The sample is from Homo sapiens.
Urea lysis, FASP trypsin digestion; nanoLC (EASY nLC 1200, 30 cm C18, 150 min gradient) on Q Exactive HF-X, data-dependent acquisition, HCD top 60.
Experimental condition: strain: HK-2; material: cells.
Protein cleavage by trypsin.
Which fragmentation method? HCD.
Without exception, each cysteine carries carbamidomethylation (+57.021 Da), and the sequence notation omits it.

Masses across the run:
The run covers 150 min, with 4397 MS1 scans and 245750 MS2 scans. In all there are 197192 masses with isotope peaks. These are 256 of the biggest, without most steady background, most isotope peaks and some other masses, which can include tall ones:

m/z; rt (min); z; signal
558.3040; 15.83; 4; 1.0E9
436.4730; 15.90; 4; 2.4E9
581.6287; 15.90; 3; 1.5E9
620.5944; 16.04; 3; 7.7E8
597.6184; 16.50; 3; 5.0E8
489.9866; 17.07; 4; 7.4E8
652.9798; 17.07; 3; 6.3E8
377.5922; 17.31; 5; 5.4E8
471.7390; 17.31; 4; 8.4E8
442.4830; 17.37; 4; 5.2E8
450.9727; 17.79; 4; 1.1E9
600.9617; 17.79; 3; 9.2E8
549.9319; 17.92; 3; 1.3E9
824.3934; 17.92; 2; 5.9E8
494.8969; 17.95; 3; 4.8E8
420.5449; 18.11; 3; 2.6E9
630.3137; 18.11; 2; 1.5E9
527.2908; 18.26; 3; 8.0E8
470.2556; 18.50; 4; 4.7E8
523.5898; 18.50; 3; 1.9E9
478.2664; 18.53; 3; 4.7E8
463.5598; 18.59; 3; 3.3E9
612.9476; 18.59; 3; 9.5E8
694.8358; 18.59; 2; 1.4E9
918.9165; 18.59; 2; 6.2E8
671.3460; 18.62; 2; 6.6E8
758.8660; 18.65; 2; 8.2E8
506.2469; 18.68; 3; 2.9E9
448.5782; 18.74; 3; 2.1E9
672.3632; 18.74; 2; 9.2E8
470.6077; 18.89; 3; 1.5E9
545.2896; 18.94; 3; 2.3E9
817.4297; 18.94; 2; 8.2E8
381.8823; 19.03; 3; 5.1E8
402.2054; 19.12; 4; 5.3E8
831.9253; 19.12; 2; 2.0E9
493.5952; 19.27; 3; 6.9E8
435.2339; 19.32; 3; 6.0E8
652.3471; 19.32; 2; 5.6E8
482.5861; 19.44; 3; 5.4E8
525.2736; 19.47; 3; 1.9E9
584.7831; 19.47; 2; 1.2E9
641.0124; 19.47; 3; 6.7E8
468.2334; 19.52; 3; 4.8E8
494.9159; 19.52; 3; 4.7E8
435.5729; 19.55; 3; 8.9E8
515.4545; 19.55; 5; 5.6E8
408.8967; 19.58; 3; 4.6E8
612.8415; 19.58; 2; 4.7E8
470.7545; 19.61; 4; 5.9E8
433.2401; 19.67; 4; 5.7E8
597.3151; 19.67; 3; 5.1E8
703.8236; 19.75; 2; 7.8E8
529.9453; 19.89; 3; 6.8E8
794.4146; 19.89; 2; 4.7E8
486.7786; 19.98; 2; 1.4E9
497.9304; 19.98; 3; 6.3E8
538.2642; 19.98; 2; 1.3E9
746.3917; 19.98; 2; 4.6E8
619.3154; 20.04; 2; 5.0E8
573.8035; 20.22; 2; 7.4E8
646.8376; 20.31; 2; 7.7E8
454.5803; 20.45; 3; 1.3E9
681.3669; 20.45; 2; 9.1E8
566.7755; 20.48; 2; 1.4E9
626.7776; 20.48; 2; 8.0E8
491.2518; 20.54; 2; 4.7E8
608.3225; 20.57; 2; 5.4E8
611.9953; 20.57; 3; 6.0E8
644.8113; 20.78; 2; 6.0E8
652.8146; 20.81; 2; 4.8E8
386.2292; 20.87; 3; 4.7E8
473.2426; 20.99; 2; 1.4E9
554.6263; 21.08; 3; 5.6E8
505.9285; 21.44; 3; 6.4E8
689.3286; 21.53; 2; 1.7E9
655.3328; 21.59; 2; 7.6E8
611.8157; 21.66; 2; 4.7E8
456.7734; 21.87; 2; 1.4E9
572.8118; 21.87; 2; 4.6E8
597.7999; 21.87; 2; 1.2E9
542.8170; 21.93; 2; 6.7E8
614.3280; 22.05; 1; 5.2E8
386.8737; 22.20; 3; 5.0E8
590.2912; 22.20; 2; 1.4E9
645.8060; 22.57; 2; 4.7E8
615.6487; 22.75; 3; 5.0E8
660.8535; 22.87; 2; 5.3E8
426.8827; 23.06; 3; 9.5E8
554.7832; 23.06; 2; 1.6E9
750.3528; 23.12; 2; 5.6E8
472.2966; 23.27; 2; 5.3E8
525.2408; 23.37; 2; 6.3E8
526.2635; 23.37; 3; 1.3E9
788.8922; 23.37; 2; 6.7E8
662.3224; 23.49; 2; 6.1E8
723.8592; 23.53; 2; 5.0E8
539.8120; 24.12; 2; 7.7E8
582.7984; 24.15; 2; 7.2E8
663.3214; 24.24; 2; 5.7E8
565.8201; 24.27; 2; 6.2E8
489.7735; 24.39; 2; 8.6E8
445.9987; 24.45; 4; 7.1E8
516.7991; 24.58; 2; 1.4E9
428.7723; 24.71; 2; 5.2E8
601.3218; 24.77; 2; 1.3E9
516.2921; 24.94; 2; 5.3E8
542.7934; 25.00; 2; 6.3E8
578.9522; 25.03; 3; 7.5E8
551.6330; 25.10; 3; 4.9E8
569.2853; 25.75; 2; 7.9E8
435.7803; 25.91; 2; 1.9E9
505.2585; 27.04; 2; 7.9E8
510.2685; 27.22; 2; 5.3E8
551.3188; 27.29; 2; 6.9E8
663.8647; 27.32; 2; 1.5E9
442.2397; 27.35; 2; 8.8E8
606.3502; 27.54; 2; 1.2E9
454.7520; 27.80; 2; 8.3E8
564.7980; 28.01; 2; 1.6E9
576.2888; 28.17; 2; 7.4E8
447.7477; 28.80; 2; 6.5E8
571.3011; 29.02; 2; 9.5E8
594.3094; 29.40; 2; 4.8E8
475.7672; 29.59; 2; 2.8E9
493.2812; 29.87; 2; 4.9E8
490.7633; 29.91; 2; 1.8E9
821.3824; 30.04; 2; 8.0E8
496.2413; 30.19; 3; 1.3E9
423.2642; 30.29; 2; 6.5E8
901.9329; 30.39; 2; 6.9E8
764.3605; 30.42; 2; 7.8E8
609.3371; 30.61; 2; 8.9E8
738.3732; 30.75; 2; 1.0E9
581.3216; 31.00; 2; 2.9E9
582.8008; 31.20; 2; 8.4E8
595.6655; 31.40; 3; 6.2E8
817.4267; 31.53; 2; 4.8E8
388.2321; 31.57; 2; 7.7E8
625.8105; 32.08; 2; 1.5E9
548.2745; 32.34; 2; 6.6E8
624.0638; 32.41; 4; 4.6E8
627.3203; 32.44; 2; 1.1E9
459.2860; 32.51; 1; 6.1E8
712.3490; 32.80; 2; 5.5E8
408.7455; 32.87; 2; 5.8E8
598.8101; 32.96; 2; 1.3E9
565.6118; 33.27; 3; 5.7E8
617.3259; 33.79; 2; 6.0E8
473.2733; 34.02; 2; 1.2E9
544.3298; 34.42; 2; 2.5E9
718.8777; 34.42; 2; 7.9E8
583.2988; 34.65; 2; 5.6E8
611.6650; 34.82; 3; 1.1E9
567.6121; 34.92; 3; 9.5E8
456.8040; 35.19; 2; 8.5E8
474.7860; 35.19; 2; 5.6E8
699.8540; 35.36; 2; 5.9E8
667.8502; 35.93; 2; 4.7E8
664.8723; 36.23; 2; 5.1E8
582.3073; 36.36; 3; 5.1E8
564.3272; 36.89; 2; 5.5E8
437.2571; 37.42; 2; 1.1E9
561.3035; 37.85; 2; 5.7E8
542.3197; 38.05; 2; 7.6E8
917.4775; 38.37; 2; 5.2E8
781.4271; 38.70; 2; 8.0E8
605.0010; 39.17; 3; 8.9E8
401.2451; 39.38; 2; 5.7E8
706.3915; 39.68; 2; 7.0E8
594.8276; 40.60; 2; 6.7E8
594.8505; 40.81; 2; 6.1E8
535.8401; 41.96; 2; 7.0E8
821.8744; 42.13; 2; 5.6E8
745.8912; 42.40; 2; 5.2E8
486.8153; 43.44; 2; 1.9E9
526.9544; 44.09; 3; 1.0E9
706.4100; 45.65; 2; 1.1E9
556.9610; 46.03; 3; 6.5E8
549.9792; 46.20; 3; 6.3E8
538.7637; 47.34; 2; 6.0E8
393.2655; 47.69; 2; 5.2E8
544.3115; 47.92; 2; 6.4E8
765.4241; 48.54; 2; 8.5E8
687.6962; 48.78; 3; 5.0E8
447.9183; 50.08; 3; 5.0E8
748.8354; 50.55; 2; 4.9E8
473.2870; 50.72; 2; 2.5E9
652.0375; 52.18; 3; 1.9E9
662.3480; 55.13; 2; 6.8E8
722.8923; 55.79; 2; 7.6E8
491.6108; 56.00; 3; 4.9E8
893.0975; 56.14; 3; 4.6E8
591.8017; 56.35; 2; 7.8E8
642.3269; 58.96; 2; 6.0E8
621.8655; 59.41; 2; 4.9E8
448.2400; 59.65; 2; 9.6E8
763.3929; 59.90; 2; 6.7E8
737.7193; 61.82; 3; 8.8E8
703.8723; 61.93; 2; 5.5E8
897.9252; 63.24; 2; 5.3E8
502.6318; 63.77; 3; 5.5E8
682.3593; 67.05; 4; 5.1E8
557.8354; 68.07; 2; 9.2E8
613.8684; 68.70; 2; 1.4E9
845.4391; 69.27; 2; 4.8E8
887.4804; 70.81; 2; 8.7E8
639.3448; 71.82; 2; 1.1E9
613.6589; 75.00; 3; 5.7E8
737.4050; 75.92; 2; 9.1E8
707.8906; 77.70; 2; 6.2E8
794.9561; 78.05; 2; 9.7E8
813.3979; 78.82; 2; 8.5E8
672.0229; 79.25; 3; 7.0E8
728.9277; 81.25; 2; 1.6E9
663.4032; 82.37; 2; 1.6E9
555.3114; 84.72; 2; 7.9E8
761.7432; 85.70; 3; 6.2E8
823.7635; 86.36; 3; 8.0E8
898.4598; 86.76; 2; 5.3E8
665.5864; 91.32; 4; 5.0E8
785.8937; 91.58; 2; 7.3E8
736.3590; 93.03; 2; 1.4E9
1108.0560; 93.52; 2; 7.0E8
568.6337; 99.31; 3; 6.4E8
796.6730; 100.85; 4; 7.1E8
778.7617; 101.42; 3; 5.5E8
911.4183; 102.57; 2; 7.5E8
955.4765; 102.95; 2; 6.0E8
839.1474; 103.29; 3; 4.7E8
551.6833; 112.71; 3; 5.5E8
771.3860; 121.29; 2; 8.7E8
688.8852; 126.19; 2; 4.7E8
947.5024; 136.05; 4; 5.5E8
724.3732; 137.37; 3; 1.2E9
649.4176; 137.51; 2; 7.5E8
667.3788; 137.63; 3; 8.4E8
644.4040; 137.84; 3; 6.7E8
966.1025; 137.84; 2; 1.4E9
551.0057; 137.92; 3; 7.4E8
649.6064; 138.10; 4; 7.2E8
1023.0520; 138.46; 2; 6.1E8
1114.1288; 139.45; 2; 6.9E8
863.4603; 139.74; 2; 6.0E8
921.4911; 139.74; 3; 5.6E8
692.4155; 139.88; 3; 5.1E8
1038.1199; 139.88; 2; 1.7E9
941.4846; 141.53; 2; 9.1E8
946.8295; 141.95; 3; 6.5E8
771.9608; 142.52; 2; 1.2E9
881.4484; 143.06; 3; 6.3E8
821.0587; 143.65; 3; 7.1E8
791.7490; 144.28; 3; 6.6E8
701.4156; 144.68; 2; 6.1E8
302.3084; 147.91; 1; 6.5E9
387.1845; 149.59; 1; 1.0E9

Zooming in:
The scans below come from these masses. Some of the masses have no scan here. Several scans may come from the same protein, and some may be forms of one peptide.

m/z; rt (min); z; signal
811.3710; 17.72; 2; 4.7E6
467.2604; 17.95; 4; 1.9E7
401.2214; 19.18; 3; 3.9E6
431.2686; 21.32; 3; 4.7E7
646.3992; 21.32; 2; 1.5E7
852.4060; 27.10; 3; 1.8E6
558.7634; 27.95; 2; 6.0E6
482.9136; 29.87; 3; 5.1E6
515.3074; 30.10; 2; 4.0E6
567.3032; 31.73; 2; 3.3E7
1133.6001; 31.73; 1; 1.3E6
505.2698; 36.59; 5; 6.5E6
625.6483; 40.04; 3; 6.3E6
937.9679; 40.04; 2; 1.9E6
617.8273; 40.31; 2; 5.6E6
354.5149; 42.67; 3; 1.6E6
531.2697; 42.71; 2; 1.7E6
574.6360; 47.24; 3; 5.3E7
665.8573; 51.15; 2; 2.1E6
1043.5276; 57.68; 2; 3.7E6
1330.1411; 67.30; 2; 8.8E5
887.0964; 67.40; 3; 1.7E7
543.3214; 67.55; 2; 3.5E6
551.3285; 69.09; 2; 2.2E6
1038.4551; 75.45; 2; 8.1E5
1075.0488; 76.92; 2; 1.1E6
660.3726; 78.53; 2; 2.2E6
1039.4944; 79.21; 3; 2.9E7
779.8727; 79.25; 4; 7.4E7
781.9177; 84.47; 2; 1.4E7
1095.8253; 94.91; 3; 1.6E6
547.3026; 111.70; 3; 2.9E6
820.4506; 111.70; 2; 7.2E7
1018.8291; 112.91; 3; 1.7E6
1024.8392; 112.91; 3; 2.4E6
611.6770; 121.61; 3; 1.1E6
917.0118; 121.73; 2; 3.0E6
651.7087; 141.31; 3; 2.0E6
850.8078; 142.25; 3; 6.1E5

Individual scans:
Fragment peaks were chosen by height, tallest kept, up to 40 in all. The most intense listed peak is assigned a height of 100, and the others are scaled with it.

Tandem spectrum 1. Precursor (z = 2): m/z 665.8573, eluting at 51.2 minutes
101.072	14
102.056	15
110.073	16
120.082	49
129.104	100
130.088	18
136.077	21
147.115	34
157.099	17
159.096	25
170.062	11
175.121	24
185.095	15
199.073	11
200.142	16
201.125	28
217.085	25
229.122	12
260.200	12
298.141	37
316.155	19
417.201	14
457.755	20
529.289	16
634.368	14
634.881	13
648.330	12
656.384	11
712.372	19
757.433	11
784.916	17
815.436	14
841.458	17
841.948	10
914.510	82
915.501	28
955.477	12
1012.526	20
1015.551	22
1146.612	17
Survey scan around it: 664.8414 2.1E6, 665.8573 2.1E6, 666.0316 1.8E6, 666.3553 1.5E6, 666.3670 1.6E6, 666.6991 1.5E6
ID: DTVTPAELSELR
Assignment confidence: 70%
Other candidates: none
Protein: Phosphatidylinositol 4-kinase alpha (PI4KA, P42356), if the peptide is right
Annotation:
175.12 → y_1
914.51 → y_8
457.76 → y_8^2+
1015.55 → y_9
217.09 → b_2
316.16 → b_3
417.20 → b_4
199.07 → b_2-H2O
298.14 → b_3-H2O
102.06 → Imm-E

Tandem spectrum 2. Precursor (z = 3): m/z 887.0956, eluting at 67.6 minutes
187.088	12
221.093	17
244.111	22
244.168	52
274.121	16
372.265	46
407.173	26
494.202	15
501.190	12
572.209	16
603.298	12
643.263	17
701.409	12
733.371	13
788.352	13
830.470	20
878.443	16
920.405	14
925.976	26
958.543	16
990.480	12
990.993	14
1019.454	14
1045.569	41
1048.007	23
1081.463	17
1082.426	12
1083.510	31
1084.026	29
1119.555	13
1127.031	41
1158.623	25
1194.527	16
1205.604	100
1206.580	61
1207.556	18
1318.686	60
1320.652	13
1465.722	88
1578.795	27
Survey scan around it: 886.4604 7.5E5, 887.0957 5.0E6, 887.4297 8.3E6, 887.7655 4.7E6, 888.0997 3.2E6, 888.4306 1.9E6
ID: YGWSADESGQIFICSQEESIKPK
Assignment confidence: 99%
Other candidates: none
Protein: Eukaryotic translation initiation factor 3 subunit K (EIF3K, Q9UBQ5)
Annotation:
244.17 → y_2
372.27 → y_3
701.41 → y_6
830.47 → y_7
1045.57 → y_9
1205.60 → y_10
603.30 → y_10^2+
1318.69 → y_11
1465.72 → y_12
733.37 → y_12^2+
1578.80 → y_13
925.98 → y_16^2+
990.48 → y_17^2+
1048.01 → y_18^2+
1083.51 → y_19^2+
1127.03 → y_20^2+
221.09 → b_2
407.17 → b_3
494.20 → b_4
1194.53 → b_11
244.11 → internal-GW
274.12 → internal-WS

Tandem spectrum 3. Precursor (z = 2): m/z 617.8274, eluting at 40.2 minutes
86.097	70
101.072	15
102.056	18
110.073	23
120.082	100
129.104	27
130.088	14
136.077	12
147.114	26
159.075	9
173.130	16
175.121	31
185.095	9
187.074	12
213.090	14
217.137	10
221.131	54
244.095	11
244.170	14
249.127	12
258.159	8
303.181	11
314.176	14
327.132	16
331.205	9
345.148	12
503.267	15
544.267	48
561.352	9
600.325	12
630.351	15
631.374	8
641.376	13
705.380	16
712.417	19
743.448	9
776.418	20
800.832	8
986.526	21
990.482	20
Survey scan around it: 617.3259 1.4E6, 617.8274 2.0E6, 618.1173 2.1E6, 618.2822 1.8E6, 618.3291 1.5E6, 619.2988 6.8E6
ID: TFDQLALDSPK
Assignment confidence: 80%
Other candidates: none
Protein: Large ribosomal subunit protein eL18 (RPL18, Q07020), if the peptide is right
Annotation:
147.11 → y_1
244.17 → y_2
331.21 → y_3
630.35 → y_6
986.53 → y_9
249.13 → b_2
129.10 → y_1-H2O
130.09 → y_1-NH3
314.18 → y_3-NH3
221.13 → a_2
185.10 → internal-SP
244.10 → internal-DQ
86.10 → Imm-L/I
101.07 → Imm-Q
120.08 → Imm-F

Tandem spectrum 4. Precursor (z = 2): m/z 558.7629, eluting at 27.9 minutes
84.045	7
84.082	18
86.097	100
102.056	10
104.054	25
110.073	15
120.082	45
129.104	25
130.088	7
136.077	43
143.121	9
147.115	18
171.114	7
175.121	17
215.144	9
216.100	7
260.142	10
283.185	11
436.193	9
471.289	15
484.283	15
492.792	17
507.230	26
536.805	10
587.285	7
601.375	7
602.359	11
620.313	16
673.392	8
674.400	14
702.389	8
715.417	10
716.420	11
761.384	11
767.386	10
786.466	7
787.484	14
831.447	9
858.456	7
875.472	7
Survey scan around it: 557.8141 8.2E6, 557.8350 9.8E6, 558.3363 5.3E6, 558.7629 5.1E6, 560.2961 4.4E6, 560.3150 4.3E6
ID: EGYFLACEK
Assignment confidence: 99%
Other candidates: none
Protein: Interleukin-18 (IL18, Q14116)
Annotation:
147.12 → y_1
436.19 → y_3
507.23 → y_4
620.31 → y_5
767.39 → y_6
129.10 → y_1-H2O
130.09 → y_1-NH3
102.06 → a_1
84.05 → Imm-E-H2O
84.08 → Imm-K-NH3
86.10 → Imm-L/I
120.08 → Imm-F
136.08 → Imm-Y

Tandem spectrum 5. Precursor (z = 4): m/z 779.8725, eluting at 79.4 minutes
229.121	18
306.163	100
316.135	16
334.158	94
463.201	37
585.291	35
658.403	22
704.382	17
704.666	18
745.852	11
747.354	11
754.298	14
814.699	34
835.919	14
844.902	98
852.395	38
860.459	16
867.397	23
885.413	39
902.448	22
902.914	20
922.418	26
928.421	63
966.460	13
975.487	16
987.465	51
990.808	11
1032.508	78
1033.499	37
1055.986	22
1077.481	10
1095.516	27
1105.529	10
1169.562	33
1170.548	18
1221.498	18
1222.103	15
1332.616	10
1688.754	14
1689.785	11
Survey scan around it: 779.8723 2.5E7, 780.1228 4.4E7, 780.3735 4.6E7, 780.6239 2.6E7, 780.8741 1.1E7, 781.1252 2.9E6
ID: FWEVISDEHGIDPTGTYHGDSDLQLER
Assignment confidence: 99%
Other candidates: none
Protein: Tubulin beta-4B chain (TUBB4B, P68371) (or a close relative)
Annotation:
658.40 → y_5
860.46 → y_7
975.49 → y_8
1032.51 → y_9
1169.56 → y_10
585.29 → y_10^2+
1332.62 → y_11
745.85 → y_13^2+
1688.75 → y_15
844.90 → y_15^2+
987.47 → y_18^2+
1055.99 → y_19^2+
747.35 → y_20^3+
814.70 → y_22^3+
852.40 → y_23^3+
885.41 → y_24^3+
928.42 → y_25^3+
334.16 → b_2
463.20 → b_3
306.16 → a_2
229.12 → internal-EV

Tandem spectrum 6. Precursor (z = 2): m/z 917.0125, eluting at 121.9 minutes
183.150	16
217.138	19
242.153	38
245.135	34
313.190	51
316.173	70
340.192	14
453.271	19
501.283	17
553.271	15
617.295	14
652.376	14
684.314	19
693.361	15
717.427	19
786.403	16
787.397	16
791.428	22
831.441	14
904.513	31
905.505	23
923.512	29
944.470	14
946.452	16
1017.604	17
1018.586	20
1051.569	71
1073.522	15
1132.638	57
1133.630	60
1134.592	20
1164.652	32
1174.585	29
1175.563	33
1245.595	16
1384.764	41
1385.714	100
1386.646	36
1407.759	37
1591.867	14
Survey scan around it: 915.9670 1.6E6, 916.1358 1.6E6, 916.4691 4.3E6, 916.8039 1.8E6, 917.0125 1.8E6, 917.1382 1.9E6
ID: IQAINEIGAGPFSQFIK
Assignment confidence: 90%
Other candidates: none
Protein: Fibronectin type III domain-containing protein 3B (FNDC3B, Q53EP0)
Annotation:
923.51 → y_8
1051.57 → y_10
1164.65 → y_11
1591.87 → y_15
242.15 → b_2
313.19 → b_3
905.51 → y_8-H2O

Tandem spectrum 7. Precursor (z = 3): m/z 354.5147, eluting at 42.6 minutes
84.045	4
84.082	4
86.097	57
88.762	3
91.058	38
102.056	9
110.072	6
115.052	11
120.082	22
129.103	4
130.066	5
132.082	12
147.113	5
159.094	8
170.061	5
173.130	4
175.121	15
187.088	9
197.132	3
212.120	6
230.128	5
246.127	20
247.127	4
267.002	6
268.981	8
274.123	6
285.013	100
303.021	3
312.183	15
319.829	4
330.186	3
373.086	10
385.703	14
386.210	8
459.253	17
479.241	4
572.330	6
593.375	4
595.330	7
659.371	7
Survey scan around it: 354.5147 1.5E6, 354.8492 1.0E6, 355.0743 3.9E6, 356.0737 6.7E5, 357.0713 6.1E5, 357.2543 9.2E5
ID: SWESLFHR
Assignment confidence: 99%
Other candidates: none
Protein: Glycerol-3-phosphate acyltransferase 2, mitochondrial (GPAT2, Q6NUI2)
Annotation:
175.12 → y_1
312.18 → y_2
459.25 → y_3
230.13 → y_3^2+
572.33 → y_4
659.37 → y_5
330.19 → y_5^2+
274.12 → b_2
385.70 → y_6-H2O^2+
479.24 → y_7-NH3^2+
246.13 → a_2
84.05 → Imm-E-H2O
86.10 → Imm-L/I
102.06 → Imm-E
110.07 → Imm-H
120.08 → Imm-F
159.09 → Imm-W

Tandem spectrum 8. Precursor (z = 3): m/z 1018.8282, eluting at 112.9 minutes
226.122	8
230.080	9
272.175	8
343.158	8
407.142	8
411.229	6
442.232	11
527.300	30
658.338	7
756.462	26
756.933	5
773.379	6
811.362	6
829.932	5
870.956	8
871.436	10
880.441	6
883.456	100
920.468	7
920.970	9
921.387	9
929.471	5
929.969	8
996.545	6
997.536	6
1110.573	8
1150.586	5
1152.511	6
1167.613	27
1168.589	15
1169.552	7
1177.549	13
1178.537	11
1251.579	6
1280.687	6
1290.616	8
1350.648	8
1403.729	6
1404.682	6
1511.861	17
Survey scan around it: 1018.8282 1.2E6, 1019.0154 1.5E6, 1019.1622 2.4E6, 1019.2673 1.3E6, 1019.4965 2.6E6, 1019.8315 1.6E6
ID: NDIGTSGYSQEVVCYTLGNIPQMPSAPR
Assignment confidence: 90%
Other candidates: none
Protein: Fibronectin type III domain-containing protein 3B (FNDC3B, Q53EP0)
Annotation:
272.18 → y_2
527.30 → y_5
658.34 → y_6
883.46 → y_8
442.23 → y_8^2+
996.55 → y_9
1110.57 → y_10
1167.61 → y_11
1280.69 → y_12
230.08 → b_2
343.16 → b_3
1152.51 → b_11
1251.58 → b_12
1350.65 → b_13
1150.59 → y_11-NH3
1404.68 → y_26-NH3^2+
226.12 → internal-PQ

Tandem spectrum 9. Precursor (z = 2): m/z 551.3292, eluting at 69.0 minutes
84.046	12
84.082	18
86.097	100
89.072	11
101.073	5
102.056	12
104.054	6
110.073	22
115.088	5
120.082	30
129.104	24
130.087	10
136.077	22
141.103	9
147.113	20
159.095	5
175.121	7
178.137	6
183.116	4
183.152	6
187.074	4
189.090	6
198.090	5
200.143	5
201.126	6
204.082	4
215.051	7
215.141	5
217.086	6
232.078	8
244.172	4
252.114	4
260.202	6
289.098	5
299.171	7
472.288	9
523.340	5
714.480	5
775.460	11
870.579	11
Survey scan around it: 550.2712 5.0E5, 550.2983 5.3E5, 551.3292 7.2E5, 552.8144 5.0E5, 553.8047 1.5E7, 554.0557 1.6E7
ID: ACGVIVELIK
Assignment confidence: 99%
Other candidates: none
Protein: RuvB-like 1 (RUVBL1, Q9Y265)
Annotation:
147.11 → y_1
260.20 → y_2
714.48 → y_6
870.58 → y_8
232.08 → b_2
289.10 → b_3
129.10 → y_1-H2O
130.09 → y_1-NH3
204.08 → a_2
84.05 → Imm-E-H2O
84.08 → Imm-K-NH3
86.10 → Imm-L/I
102.06 → Imm-E

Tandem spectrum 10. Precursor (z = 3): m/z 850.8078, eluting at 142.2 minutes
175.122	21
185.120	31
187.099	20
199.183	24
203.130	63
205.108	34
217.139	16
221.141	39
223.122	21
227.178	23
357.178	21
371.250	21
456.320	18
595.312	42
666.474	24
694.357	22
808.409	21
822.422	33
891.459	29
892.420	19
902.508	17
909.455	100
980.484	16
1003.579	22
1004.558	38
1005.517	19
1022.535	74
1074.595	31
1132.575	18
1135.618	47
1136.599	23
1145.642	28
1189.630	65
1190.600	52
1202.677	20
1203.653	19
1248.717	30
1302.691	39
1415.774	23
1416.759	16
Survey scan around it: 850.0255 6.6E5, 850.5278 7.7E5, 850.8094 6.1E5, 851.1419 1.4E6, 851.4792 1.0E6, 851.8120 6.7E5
ID: VPPQGPWELQGILLLSQNELYR
Assignment confidence: 90%
Other candidates: none
Protein: Glycerol-3-phosphate acyltransferase 2, mitochondrial (GPAT2, Q6NUI2)
Annotation:
175.12 → y_1
694.36 → y_5
822.42 → y_6
909.46 → y_7
1022.54 → y_8
1135.62 → y_9
1248.72 → y_10
891.46 → b_8
1132.58 → b_10
1189.63 → b_11
1302.69 → b_12
1415.77 → b_13
892.42 → y_7-NH3
1005.52 → y_8-NH3
357.18 → internal-NEL

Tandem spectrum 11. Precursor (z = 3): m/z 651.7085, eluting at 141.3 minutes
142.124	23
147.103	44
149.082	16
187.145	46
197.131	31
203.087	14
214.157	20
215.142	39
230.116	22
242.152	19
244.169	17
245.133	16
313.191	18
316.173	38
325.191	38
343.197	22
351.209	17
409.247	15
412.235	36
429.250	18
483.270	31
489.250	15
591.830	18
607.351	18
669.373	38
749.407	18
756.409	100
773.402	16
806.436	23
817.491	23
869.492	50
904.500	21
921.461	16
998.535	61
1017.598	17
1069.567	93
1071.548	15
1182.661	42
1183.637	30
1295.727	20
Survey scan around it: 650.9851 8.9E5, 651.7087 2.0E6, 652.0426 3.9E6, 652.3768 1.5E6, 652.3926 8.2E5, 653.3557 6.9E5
ID: LTQLAMLLAEISSVAHQK
Assignment confidence: 99%
Other candidates: none
Protein: Protein angel homolog 2 (ANGEL2, Q5VTE6)
Annotation:
412.24 → y_3
483.27 → y_4
669.37 → y_6
756.41 → y_7
869.49 → y_8
998.54 → y_9
1069.57 → y_10
1182.66 → y_11
591.83 → y_11^2+
1295.73 → y_12
749.41 → y_14^2+
215.14 → b_2
343.20 → b_3
197.13 → b_2-H2O
325.19 → b_3-H2O
187.15 → a_2
203.09 → internal-AM
214.16 → internal-QL-CO
230.12 → internal-TQ
242.15 → internal-QL
245.13 → internal-ML
313.19 → internal-QLA
316.17 → internal-LAM

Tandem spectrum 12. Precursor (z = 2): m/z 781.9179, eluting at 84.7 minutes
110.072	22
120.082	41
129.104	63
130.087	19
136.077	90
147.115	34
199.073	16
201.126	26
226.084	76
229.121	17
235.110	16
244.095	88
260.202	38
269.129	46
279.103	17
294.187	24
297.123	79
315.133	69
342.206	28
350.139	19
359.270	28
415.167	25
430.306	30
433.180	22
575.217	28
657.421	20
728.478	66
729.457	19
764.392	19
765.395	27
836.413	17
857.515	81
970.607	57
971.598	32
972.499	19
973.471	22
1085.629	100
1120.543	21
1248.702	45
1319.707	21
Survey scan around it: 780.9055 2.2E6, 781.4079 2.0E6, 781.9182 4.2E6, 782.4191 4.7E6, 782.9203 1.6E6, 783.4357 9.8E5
ID: ENAYDLEANLAVLK
Assignment confidence: 99%
Other candidates: none
Protein: Eukaryotic translation initiation factor 3 subunit K (EIF3K, Q9UBQ5)
Annotation:
147.12 → y_1
260.20 → y_2
359.27 → y_3
430.31 → y_4
657.42 → y_6
728.48 → y_7
857.52 → y_8
970.61 → y_9
1085.63 → y_10
1248.70 → y_11
1319.71 → y_12
244.10 → b_2
315.13 → b_3
129.10 → y_1-H2O
130.09 → y_1-NH3
226.08 → b_2-H2O
297.12 → b_3-H2O
575.22 → b_5-H2O
201.13 → internal-DL-CO
229.12 → internal-DL
235.11 → internal-AY
350.14 → internal-AYD
136.08 → Imm-Y

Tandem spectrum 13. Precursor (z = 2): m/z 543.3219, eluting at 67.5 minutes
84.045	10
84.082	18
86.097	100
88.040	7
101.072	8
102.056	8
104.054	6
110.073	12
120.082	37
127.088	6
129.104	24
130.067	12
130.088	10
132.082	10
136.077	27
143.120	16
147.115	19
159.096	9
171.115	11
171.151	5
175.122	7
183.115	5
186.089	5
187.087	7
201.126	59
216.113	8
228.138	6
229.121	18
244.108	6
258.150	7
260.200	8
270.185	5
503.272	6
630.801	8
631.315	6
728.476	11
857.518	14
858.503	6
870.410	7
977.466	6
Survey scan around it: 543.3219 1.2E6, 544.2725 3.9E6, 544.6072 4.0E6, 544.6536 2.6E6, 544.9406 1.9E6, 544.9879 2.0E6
Against scan 12, this peptide measures about 477.19 Da lighter. Shared peaks include scan 12's y_1, y_2, y_7 and y_8.
ID: DLEANLAVLK
Assignment confidence: 80%
Other candidates: none
Protein: Eukaryotic translation initiation factor 3 subunit K (EIF3K, Q9UBQ5), if the peptide is right
Annotation:
147.12 → y_1
260.20 → y_2
728.48 → y_7
857.52 → y_8
229.12 → b_2
129.10 → y_1-H2O
130.09 → y_1-NH3
88.04 → a_1
201.13 → a_2
143.12 → internal-AV-CO
171.12 → internal-AV
186.09 → internal-AN
228.14 → internal-NL
84.05 → Imm-E-H2O
84.08 → Imm-K-NH3
86.10 → Imm-L/I
102.06 → Imm-E

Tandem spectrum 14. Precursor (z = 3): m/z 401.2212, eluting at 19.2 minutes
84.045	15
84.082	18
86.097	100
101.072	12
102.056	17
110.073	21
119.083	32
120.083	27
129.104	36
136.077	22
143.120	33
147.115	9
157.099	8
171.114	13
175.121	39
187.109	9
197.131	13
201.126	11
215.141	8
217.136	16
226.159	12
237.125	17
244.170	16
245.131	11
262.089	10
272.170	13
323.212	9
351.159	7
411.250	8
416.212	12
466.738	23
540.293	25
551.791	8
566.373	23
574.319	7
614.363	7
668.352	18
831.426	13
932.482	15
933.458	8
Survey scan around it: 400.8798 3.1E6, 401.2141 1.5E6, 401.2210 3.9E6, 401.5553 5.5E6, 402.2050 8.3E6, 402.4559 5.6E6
ID: VGITYQHIDR
Assignment confidence: 99%
Other candidates: none
Protein: Eukaryotic translation initiation factor 3 subunit K (EIF3K, Q9UBQ5)
Annotation:
175.12 → y_1
540.29 → y_4
668.35 → y_5
831.43 → y_6
416.21 → y_6^2+
466.74 → y_7^2+
551.79 → y_9^2+
157.10 → b_2
129.10 → a_2
143.12 → internal-GI-CO
171.11 → internal-GI
197.13 → internal-IT-H2O
215.14 → internal-IT
84.05 → Imm-Q-NH3
86.10 → Imm-L/I
101.07 → Imm-Q
110.07 → Imm-H
136.08 → Imm-Y

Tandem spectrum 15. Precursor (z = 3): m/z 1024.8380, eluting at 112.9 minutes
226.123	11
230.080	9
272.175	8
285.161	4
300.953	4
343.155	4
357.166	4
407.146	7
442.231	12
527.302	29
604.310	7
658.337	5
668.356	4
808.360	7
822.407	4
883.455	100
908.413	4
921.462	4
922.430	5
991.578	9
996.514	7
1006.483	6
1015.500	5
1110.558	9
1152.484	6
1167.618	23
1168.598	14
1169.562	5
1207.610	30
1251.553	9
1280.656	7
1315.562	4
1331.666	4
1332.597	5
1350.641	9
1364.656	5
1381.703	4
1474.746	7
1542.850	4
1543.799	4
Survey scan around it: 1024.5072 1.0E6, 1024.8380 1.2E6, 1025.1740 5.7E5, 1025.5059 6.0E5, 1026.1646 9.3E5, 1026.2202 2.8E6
ID: NDIGTSGYSQEVVCYTLGNIPQM(ox)PSAPR isolated at M+2
Assignment confidence: 45%
Other candidates: NDIGTSGYSQEVVCYTLGNIP(ox)QMPSAPR isolated at M+2 (20%)
Protein: Fibronectin type III domain-containing protein 3B (FNDC3B, Q53EP0), if the peptide is right
Annotation, taking the likeliest candidate:
272.18 → y_2
527.30 → y_5
1364.66 → y_25^2+
230.08 → b_2
808.36 → b_8
1152.48 → b_11
1251.55 → b_12
1350.64 → b_13
1543.80 → y_14-NH3
1015.50 → y_18-H2O^2+
1332.60 → b_13-H2O
285.16 → internal-LGN

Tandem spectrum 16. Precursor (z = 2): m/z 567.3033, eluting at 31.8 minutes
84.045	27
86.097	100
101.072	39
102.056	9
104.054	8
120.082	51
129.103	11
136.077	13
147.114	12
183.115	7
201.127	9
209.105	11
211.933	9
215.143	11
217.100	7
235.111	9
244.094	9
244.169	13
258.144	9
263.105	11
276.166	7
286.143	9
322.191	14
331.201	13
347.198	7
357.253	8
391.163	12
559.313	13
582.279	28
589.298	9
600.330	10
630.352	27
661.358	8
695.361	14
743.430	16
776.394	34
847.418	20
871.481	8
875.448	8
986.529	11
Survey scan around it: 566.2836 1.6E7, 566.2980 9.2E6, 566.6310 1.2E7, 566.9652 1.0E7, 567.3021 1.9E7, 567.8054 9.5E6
ID: FDQLALDSPK
Assignment confidence: 99%
Other candidates: none
Protein: Large ribosomal subunit protein eL18 (RPL18, Q07020)
Annotation:
147.11 → y_1
244.17 → y_2
331.20 → y_3
559.31 → y_5
630.35 → y_6
743.43 → y_7
871.48 → y_8
986.53 → y_9
263.11 → b_2
391.16 → b_3
129.10 → y_1-H2O
235.11 → a_2
244.09 → internal-DQ
84.05 → Imm-Q-NH3
86.10 → Imm-L/I
101.07 → Imm-Q
120.08 → Imm-F

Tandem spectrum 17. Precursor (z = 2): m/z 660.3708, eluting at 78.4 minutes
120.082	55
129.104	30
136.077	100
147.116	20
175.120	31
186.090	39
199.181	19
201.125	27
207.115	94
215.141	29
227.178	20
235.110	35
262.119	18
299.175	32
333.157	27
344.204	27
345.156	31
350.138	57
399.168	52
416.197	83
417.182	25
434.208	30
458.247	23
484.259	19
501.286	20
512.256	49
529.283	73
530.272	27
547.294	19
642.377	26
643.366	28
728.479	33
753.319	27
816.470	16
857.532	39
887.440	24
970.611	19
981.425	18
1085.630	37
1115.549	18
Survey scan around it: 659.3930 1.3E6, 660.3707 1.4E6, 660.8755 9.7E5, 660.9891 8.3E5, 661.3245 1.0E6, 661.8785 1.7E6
Against scan 12, this peptide measures about 243.09 Da lighter. Shared peaks include that scan's y_1, y_7, y_8, y_9 and y_10.
ID: AYDLEANLAVLK
Assignment confidence: 65%
Other candidates: none
Protein: Eukaryotic translation initiation factor 3 subunit K (EIF3K, Q9UBQ5), if the peptide is right
Annotation:
147.12 → y_1
728.48 → y_7
857.53 → y_8
970.61 → y_9
1085.63 → y_10
235.11 → b_2
350.14 → b_3
129.10 → y_1-H2O
207.12 → a_2
299.18 → internal-ANL
136.08 → Imm-Y

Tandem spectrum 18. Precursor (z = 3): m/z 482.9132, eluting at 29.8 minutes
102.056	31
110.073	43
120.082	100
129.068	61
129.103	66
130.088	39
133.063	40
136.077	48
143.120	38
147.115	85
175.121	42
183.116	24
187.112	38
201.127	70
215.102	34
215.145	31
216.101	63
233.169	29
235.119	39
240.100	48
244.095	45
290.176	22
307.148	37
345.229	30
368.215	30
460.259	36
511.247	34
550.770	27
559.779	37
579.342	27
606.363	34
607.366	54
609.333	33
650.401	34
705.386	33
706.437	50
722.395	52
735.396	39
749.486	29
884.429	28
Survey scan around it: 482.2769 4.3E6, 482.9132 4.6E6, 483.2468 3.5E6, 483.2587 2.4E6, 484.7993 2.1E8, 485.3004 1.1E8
ID: TNLPHTDFTLCK
Assignment confidence: 99%
Other candidates: none
Protein: Eukaryotic translation initiation factor 3 subunit K (EIF3K, Q9UBQ5)
Annotation:
147.12 → y_1
307.15 → y_2
884.43 → y_7
511.25 → y_8^2+
559.78 → y_9^2+
216.10 → b_2
129.10 → y_1-H2O
130.09 → y_1-NH3
550.77 → y_9-H2O^2+
110.07 → Imm-H
120.08 → Imm-F

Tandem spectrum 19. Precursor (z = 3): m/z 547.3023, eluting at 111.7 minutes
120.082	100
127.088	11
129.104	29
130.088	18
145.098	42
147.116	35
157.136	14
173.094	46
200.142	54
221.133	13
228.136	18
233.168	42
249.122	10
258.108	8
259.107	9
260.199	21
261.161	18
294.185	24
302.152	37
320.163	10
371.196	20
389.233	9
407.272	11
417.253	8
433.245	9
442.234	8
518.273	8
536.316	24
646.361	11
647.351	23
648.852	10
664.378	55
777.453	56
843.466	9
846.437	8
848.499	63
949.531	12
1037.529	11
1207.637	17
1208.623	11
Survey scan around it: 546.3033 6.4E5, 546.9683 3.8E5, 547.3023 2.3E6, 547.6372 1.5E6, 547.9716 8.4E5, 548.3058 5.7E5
ID: ATFIGNSTAIQELFK
Assignment confidence: 99%
Other candidates: none
Protein: Tubulin beta-4B chain (TUBB4B, P68371) (or a close relative)
Annotation:
147.12 → y_1
294.19 → y_2
407.27 → y_3
536.32 → y_4
664.38 → y_5
777.45 → y_6
389.23 → y_6^2+
848.50 → y_7
949.53 → y_8
1207.64 → y_11
173.09 → b_2
320.16 → b_3
433.25 → b_4
129.10 → y_1-H2O
130.09 → y_1-NH3
646.36 → y_5-H2O
647.35 → y_5-NH3
302.15 → b_3-H2O
145.10 → a_2
233.17 → internal-FI-CO
259.11 → internal-GNS
261.16 → internal-FI
371.20 → internal-IQE
442.23 → internal-AIQE
120.08 → Imm-F

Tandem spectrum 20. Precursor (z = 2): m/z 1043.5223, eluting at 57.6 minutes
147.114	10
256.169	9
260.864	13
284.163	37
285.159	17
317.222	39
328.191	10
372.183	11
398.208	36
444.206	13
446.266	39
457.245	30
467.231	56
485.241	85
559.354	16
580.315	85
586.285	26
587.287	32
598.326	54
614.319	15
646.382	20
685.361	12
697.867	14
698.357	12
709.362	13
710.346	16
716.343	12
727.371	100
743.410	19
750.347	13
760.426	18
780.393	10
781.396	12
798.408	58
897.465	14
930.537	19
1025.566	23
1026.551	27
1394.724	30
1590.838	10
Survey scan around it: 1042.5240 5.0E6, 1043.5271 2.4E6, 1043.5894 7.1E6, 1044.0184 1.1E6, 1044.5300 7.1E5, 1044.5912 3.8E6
ID: YNSMPVPGPNGTILMETHK
Assignment confidence: 60%
Other candidates: none
Protein: High affinity copper uptake protein 1 (SLC31A1, O15431), if the peptide is right
Annotation:
147.11 → y_1
1394.72 → y_13
697.87 → y_13^2+
1590.84 → y_15

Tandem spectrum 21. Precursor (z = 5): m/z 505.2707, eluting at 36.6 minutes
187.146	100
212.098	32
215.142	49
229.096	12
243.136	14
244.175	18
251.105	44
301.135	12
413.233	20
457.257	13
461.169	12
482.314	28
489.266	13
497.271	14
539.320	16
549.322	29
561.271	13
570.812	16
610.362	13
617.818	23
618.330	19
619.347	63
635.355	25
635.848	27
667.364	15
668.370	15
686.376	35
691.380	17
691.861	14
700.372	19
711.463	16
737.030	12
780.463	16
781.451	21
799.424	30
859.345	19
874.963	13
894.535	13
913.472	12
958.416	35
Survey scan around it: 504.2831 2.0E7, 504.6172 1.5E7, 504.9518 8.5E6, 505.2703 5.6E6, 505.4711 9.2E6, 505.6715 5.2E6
ID: TIVCYHPSVDIPYEHTKPIPR
Assignment confidence: 85%
Other candidates: none
Protein: Large ribosomal subunit protein mL42 (MRPL42, Q9Y6G3)
Annotation:
482.31 → y_4
711.46 → y_6
570.81 → y_9^2+
619.35 → y_10^2+
413.23 → y_10^3+
489.27 → y_12^3+
874.96 → y_15^2+
737.03 → y_18^3+
215.14 → b_2
691.86 → b_12^2+
667.36 → y_11-NH3^2+
187.15 → a_2

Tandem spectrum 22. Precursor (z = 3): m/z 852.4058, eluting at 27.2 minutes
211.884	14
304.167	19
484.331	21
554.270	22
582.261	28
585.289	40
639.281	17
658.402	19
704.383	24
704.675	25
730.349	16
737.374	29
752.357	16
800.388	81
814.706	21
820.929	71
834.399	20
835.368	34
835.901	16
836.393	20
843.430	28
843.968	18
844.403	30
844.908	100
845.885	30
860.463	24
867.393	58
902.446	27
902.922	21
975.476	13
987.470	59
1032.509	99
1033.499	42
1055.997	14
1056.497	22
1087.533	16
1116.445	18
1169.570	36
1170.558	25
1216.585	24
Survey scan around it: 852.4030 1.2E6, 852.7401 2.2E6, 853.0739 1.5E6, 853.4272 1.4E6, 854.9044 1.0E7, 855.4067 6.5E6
Relative to scan 5, the neutral mass is about 561.27 Da lighter. Recurring here: that scan's y_8, y_9, y_10, y_10^2+, y_15^2+, y_18^2+, y_19^2+ and y_22^3+.
ID: ISDEHGIDPTGTYHGDSDLQLER
Assignment confidence: 90%
Other candidates: none
Protein: Tubulin beta-4B chain (TUBB4B, P68371) (or a close relative)
Annotation:
304.17 → y_2
658.40 → y_5
860.46 → y_7
975.48 → y_8
1032.51 → y_9
1169.57 → y_10
585.29 → y_10^2+
844.91 → y_15^2+
987.47 → y_18^2+
1056.00 → y_19^2+
814.71 → y_22^3+
582.26 → b_5
639.28 → b_6
752.36 → b_7
867.39 → b_8
843.43 → y_7-NH3
835.90 → y_15-H2O^2+
836.39 → y_15-NH3^2+
1056.50 → y_19^2+ 13C

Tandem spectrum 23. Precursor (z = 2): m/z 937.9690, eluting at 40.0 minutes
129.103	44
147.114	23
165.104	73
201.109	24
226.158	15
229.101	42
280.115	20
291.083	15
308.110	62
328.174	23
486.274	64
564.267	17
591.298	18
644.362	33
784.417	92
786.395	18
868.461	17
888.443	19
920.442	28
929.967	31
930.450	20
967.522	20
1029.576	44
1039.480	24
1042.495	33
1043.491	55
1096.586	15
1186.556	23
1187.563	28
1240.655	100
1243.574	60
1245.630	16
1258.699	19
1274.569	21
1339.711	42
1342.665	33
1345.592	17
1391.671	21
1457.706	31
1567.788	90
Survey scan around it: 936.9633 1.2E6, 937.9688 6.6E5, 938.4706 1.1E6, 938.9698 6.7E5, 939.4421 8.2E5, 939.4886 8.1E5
ID: FCPMVGSEVYSTEIKK
Assignment confidence: 90%
Other candidates: none
Protein: RuvB-like 1 (RUVBL1, Q9Y265)
Annotation:
147.11 → y_1
868.46 → y_7
1096.59 → y_9
1240.66 → y_11
1339.71 → y_12
1567.79 → y_14
784.42 → y_14^2+
308.11 → b_2
129.10 → y_1-H2O
280.12 → a_2

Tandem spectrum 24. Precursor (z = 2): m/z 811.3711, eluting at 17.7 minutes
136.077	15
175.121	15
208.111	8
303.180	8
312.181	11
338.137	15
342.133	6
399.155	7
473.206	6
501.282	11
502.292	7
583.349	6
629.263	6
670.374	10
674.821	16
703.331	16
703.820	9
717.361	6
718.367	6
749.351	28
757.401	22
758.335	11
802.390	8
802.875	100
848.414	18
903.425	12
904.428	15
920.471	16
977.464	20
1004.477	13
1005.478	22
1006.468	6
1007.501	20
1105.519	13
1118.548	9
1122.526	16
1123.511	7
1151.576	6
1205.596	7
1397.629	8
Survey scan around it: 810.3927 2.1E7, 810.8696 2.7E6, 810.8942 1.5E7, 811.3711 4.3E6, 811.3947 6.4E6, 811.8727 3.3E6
ID: DTGPEDSYSSSAIHR
Assignment confidence: 99%
Other candidates: none
Protein: FERM domain-containing protein 6 (FRMD6, Q96NE9)
Annotation:
175.12 → y_1
312.18 → y_2
670.37 → y_6
757.40 → y_7
920.47 → y_8
1007.50 → y_9
1122.53 → y_10
674.82 → y_12^2+
703.33 → y_13^2+
338.14 → internal-SYS
342.13 → internal-PED
399.16 → internal-GPED
136.08 → Imm-Y

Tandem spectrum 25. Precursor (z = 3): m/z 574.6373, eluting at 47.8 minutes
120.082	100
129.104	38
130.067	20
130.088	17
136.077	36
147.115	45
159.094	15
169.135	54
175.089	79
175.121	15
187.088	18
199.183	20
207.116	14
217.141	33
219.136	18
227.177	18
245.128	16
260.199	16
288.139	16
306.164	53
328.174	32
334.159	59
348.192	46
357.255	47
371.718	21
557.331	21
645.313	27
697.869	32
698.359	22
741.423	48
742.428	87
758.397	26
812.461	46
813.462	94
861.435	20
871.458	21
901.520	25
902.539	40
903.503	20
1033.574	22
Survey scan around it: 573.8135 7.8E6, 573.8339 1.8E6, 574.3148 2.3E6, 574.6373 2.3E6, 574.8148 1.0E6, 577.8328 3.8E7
ID: MPVPGPNGTILMETHK
Assignment confidence: 90%
Other candidates: none
Protein: High affinity copper uptake protein 1 (SLC31A1, O15431)
Annotation:
147.12 → y_1
645.31 → y_5
758.40 → y_6
697.87 → y_13^2+
328.17 → b_3
129.10 → y_1-H2O
130.09 → y_1-NH3

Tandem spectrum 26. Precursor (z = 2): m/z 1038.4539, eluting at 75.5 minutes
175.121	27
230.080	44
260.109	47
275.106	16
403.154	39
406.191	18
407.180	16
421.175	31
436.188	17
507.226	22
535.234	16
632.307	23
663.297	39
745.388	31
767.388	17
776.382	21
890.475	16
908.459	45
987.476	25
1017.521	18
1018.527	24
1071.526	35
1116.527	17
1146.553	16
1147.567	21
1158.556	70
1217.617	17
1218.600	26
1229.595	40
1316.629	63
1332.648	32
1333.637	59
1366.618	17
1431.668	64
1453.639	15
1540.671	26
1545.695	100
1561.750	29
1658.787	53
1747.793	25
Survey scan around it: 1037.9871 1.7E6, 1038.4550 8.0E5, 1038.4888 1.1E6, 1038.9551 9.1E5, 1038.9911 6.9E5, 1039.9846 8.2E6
Relative to scan 4, the neutral mass is about 959.38 Da heavier. Recurring here: that scan's y_3, y_4 and y_6.
ID: MQFESSSYEGYFLACEK
Assignment confidence: 99%
Other candidates: none
Protein: Interleukin-18 (IL18, Q14116)
Annotation:
436.19 → y_3
507.23 → y_4
767.39 → y_6
987.48 → y_8
1116.53 → y_9
1366.62 → y_11
1453.64 → y_12
1540.67 → y_13
260.11 → b_2
407.18 → b_3
Likely co-fragmented peptide: DNVGEEVDAEQLIQEACR, charge 2, m/z 1037.99; its peaks: y_1 175.12, b_2 230.08, y_3 406.19, y_4 535.23, y_5 663.30, y_6 776.38, y_8 1017.52

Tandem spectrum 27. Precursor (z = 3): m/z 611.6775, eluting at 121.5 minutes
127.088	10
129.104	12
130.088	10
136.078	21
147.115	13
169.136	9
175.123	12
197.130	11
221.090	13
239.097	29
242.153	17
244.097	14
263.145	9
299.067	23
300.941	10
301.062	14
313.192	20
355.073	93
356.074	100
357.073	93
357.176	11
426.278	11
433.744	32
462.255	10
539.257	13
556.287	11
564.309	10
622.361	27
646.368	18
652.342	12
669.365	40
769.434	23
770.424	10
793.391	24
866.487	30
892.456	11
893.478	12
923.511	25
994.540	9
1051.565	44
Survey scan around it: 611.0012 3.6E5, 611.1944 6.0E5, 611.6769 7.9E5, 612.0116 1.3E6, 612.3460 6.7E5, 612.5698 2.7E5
The same neutral mass as scan 6, in a different charge state and at about the same time. Recurring here: scan 6's b_2, b_3, y_8 and y_10.
ID: IQAINEIGAGPFSQFIK
Assignment confidence: 99%
Other candidates: none
Protein: Fibronectin type III domain-containing protein 3B (FNDC3B, Q53EP0)
Annotation:
147.12 → y_1
622.36 → y_5
769.43 → y_6
866.49 → y_7
433.74 → y_7^2+
923.51 → y_8
462.26 → y_8^2+
994.54 → y_9
1051.57 → y_10
242.15 → b_2
313.19 → b_3
426.28 → b_4
669.37 → b_6
129.10 → y_1-H2O
130.09 → y_1-NH3
652.34 → b_6-NH3
893.48 → b_9-NH3

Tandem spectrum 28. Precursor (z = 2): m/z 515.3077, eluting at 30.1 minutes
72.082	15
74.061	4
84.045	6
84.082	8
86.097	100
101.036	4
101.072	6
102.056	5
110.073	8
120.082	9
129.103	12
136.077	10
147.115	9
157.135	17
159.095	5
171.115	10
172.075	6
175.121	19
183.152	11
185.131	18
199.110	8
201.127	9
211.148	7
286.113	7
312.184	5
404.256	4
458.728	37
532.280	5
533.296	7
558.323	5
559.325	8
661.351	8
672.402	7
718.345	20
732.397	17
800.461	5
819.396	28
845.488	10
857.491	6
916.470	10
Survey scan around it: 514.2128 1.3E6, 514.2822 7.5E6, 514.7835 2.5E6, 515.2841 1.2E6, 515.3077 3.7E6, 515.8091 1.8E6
ID: LAIAQELGSK
Assignment confidence: 99%
Other candidates: none
Protein: RuvB-like 1 (RUVBL1, Q9Y265)
Annotation:
147.12 → y_1
404.26 → y_4
533.30 → y_5
732.40 → y_7
845.49 → y_8
185.13 → b_2
129.10 → y_1-H2O
157.14 → a_2
84.05 → Imm-E-H2O
84.08 → Imm-K-NH3
86.10 → Imm-L/I
101.07 → Imm-Q
102.06 → Imm-E

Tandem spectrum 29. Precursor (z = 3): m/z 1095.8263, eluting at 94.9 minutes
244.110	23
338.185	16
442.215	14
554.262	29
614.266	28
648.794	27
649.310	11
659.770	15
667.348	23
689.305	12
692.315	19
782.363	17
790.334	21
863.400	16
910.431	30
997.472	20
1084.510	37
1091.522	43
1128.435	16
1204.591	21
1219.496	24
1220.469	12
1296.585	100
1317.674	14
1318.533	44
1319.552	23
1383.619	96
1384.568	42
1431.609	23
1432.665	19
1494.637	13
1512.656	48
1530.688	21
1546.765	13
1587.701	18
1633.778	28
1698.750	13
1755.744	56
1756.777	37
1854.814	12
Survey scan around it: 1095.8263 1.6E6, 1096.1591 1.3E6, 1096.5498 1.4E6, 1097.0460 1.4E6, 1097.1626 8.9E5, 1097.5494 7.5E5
ID: APCISCTPDGCVLVGWESPDSSGADISEYR
Assignment confidence: 99%
Other candidates: none
Protein: Fibronectin type III domain-containing protein 3B (FNDC3B, Q53EP0)
Annotation:
338.19 → y_2
554.26 → y_4
667.35 → y_5
782.36 → y_6
910.43 → y_8
997.47 → y_9
1084.51 → y_10
1296.59 → y_12
648.79 → y_12^2+
1383.62 → y_13
692.32 → y_13^2+
1512.66 → y_14
1698.75 → y_15
1755.74 → y_16
1854.81 → y_17
442.22 → b_4
790.33 → b_7
1318.53 → b_12
1431.61 → b_13
1530.69 → b_14
1587.70 → b_15
1494.64 → y_14-H2O
244.11 → internal-GW

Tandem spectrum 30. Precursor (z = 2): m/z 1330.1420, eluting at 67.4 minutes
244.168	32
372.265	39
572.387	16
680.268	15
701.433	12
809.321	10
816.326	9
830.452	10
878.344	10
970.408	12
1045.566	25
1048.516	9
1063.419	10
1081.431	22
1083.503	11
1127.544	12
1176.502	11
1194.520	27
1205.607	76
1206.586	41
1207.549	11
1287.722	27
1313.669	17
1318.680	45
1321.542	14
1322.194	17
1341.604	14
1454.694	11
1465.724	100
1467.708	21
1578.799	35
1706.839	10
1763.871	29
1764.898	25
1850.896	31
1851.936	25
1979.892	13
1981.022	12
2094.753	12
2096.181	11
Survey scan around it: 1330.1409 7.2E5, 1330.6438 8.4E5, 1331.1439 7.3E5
Same neutral mass as scan 2, in a different charge state and at about the same time. Shared peaks include that scan's y_3, y_7, y_9, y_10, y_11, y_12, y_13 and y_19^2+.
ID: YGWSADESGQIFICSQEESIKPK
Assignment confidence: 99%
Other candidates: none
Protein: Eukaryotic translation initiation factor 3 subunit K (EIF3K, Q9UBQ5)
Annotation:
244.17 → y_2
372.27 → y_3
572.39 → y_5
701.43 → y_6
830.45 → y_7
1045.57 → y_9
1205.61 → y_10
1318.68 → y_11
1465.72 → y_12
1578.80 → y_13
1763.87 → y_15
1850.90 → y_16
1083.50 → y_19^2+
680.27 → b_6
809.32 → b_7
1081.43 → b_10
1194.52 → b_11
1341.60 → b_12
1454.69 → b_13
878.34 → b_8-H2O
1063.42 → b_10-H2O
1176.50 → b_11-H2O

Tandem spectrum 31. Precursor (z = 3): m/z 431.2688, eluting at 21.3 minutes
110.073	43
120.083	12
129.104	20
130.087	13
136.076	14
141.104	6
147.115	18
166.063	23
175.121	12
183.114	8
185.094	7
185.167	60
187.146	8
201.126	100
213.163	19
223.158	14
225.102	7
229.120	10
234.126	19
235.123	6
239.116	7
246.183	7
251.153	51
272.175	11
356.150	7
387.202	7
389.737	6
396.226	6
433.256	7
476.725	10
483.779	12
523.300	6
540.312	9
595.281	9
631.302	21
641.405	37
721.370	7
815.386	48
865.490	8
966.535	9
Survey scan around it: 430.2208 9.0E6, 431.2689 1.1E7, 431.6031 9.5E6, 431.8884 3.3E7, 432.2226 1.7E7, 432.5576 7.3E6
ID: IVITSHPGQIVK
Assignment confidence: 99%
Other candidates: none
Protein: DnaJ homolog subfamily A member 1 (DNAJA1, P31689)
Annotation:
147.12 → y_1
246.18 → y_2
641.41 → y_6
389.74 → y_7^2+
865.49 → y_8
433.26 → y_8^2+
966.54 → y_9
483.78 → y_9^2+
540.31 → y_10^2+
213.16 → b_2
129.10 → y_1-H2O
130.09 → y_1-NH3
185.17 → a_2
396.23 → internal-PGQI
110.07 → Imm-H

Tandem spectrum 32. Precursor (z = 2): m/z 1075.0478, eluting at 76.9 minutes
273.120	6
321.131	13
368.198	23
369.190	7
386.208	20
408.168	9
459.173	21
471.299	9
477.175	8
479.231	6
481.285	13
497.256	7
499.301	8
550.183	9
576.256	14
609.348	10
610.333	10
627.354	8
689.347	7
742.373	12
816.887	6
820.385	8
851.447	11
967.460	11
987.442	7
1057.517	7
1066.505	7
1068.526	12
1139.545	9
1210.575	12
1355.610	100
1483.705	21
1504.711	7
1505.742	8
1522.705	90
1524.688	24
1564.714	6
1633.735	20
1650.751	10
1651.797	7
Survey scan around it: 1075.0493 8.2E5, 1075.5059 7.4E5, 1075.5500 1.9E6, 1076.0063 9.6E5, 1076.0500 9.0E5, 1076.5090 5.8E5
ID: IGNTIQPSQAATFMNDAIEK
Assignment confidence: 90%
Other candidates: none
Protein: U4/U6 small nuclear ribonucleoprotein Prp3 (PRPF3, O43395)
Annotation:
689.35 → y_6
820.39 → y_7
967.46 → y_8
1139.55 → y_10
1210.58 → y_11
1522.71 → y_14
1650.75 → y_15
386.21 → b_4
627.35 → b_6
1504.71 → y_14-H2O
1633.74 → y_15-NH3
816.89 → y_15-H2O^2+
368.20 → b_4-H2O
481.29 → b_5-H2O
609.35 → b_6-H2O
1066.51 → precursor-NH3^2+
273.12 → internal-GNT

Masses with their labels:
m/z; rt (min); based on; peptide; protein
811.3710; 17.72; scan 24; DTGPEDSYSSSAIHR; FRMD6
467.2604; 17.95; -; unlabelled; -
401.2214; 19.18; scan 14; VGITYQHIDR; EIF3K
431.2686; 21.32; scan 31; IVITSHPGQIVK; DNAJA1
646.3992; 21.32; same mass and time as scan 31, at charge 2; IVITSHPGQIVK; DNAJA1
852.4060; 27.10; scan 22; ISDEHGIDPTGTYHGDSDLQLER; TUBB4B (or a close relative)
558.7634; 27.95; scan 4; EGYFLACEK; IL18
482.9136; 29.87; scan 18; TNLPHTDFTLCK; EIF3K
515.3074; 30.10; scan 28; LAIAQELGSK; RUVBL1
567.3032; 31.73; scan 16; FDQLALDSPK; RPL18
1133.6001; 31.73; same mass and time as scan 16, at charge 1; FDQLALDSPK; RPL18
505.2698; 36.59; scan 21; TIVCYHPSVDIPYEHTKPIPR; MRPL42
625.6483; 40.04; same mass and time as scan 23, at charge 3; FCPMVGSEVYSTEIKK; RUVBL1
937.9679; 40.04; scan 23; FCPMVGSEVYSTEIKK; RUVBL1
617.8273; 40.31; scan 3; TFDQLALDSPK (uncertain); RPL18, if the peptide is right
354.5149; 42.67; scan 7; SWESLFHR; GPAT2
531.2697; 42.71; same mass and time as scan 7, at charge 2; SWESLFHR; GPAT2
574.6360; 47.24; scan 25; MPVPGPNGTILMETHK; SLC31A1
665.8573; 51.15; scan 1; DTVTPAELSELR (uncertain); PI4KA, if the peptide is right
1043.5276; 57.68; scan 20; YNSMPVPGPNGTILMETHK (uncertain); SLC31A1, if the peptide is right
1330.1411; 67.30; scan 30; YGWSADESGQIFICSQEESIKPK; EIF3K
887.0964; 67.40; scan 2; YGWSADESGQIFICSQEESIKPK; EIF3K
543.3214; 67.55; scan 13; DLEANLAVLK (uncertain); EIF3K, if the peptide is right
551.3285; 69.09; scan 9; ACGVIVELIK; RUVBL1
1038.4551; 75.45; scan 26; MQFESSSYEGYFLACEK; IL18
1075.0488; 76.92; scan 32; IGNTIQPSQAATFMNDAIEK; PRPF3
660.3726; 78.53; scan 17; AYDLEANLAVLK (uncertain); EIF3K, if the peptide is right
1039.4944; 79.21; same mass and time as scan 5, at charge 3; FWEVISDEHGIDPTGTYHGDSDLQLER; TUBB4B (or a close relative)
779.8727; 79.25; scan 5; FWEVISDEHGIDPTGTYHGDSDLQLER; TUBB4B (or a close relative)
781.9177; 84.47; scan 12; ENAYDLEANLAVLK; EIF3K
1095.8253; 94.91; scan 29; APCISCTPDGCVLVGWESPDSSGADISEYR; FNDC3B
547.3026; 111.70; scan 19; ATFIGNSTAIQELFK; TUBB4B (or a close relative)
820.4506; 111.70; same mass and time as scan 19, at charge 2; ATFIGNSTAIQELFK; TUBB4B (or a close relative)
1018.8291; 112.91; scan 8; NDIGTSGYSQEVVCYTLGNIPQMPSAPR; FNDC3B
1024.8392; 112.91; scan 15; NDIGTSGYSQEVVCYTLGNIPQM(ox)PSAPR isolated at M+2 (only a guess); FNDC3B, if the peptide is right
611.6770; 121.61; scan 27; IQAINEIGAGPFSQFIK; FNDC3B
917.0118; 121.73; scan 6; IQAINEIGAGPFSQFIK; FNDC3B
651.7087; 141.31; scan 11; LTQLAMLLAEISSVAHQK; ANGEL2
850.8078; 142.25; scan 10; VPPQGPWELQGILLLSQNELYR; GPAT2

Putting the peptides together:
- Scans 2, 12, 14, 18 and 30: 4 peptides of Eukaryotic translation initiation factor 3 subunit K (EIF3K, Q9UBQ5). These scans cover residues 39-52, 75-86, 146-155 and 177-199 of its 218 residues. Scans 13 and 17 may belong here too.
- Scans 4 and 26: 2 peptides of Interleukin-18 (IL18, Q14116). These scans cover residues 149-165 of its 193 residues.
- Scans 5, 19 and 22: 3 peptides of Tubulin beta-4B chain (TUBB4B, P68371). These scans cover residues 20-46 and 365-379 of its 445 residues. Each could also come from a close relative.
- Scans 6, 8, 27 and 29: 3 peptides of Fibronectin type III domain-containing protein 3B (FNDC3B, Q53EP0). These scans cover residues 455-482, 772-801 and 935-951 of its 1204 residues. Scan 15 may belong here too.
- Scans 7 and 10: 2 peptides of Glycerol-3-phosphate acyltransferase 2, mitochondrial (GPAT2, Q6NUI2). These scans cover residues 58-65 and 568-589 of its 795 residues.
- Scans 9, 23 and 28: 3 peptides of RuvB-like 1 (RUVBL1, Q9Y265). These scans cover residues 48-57, 81-90 and 93-108 of its 456 residues.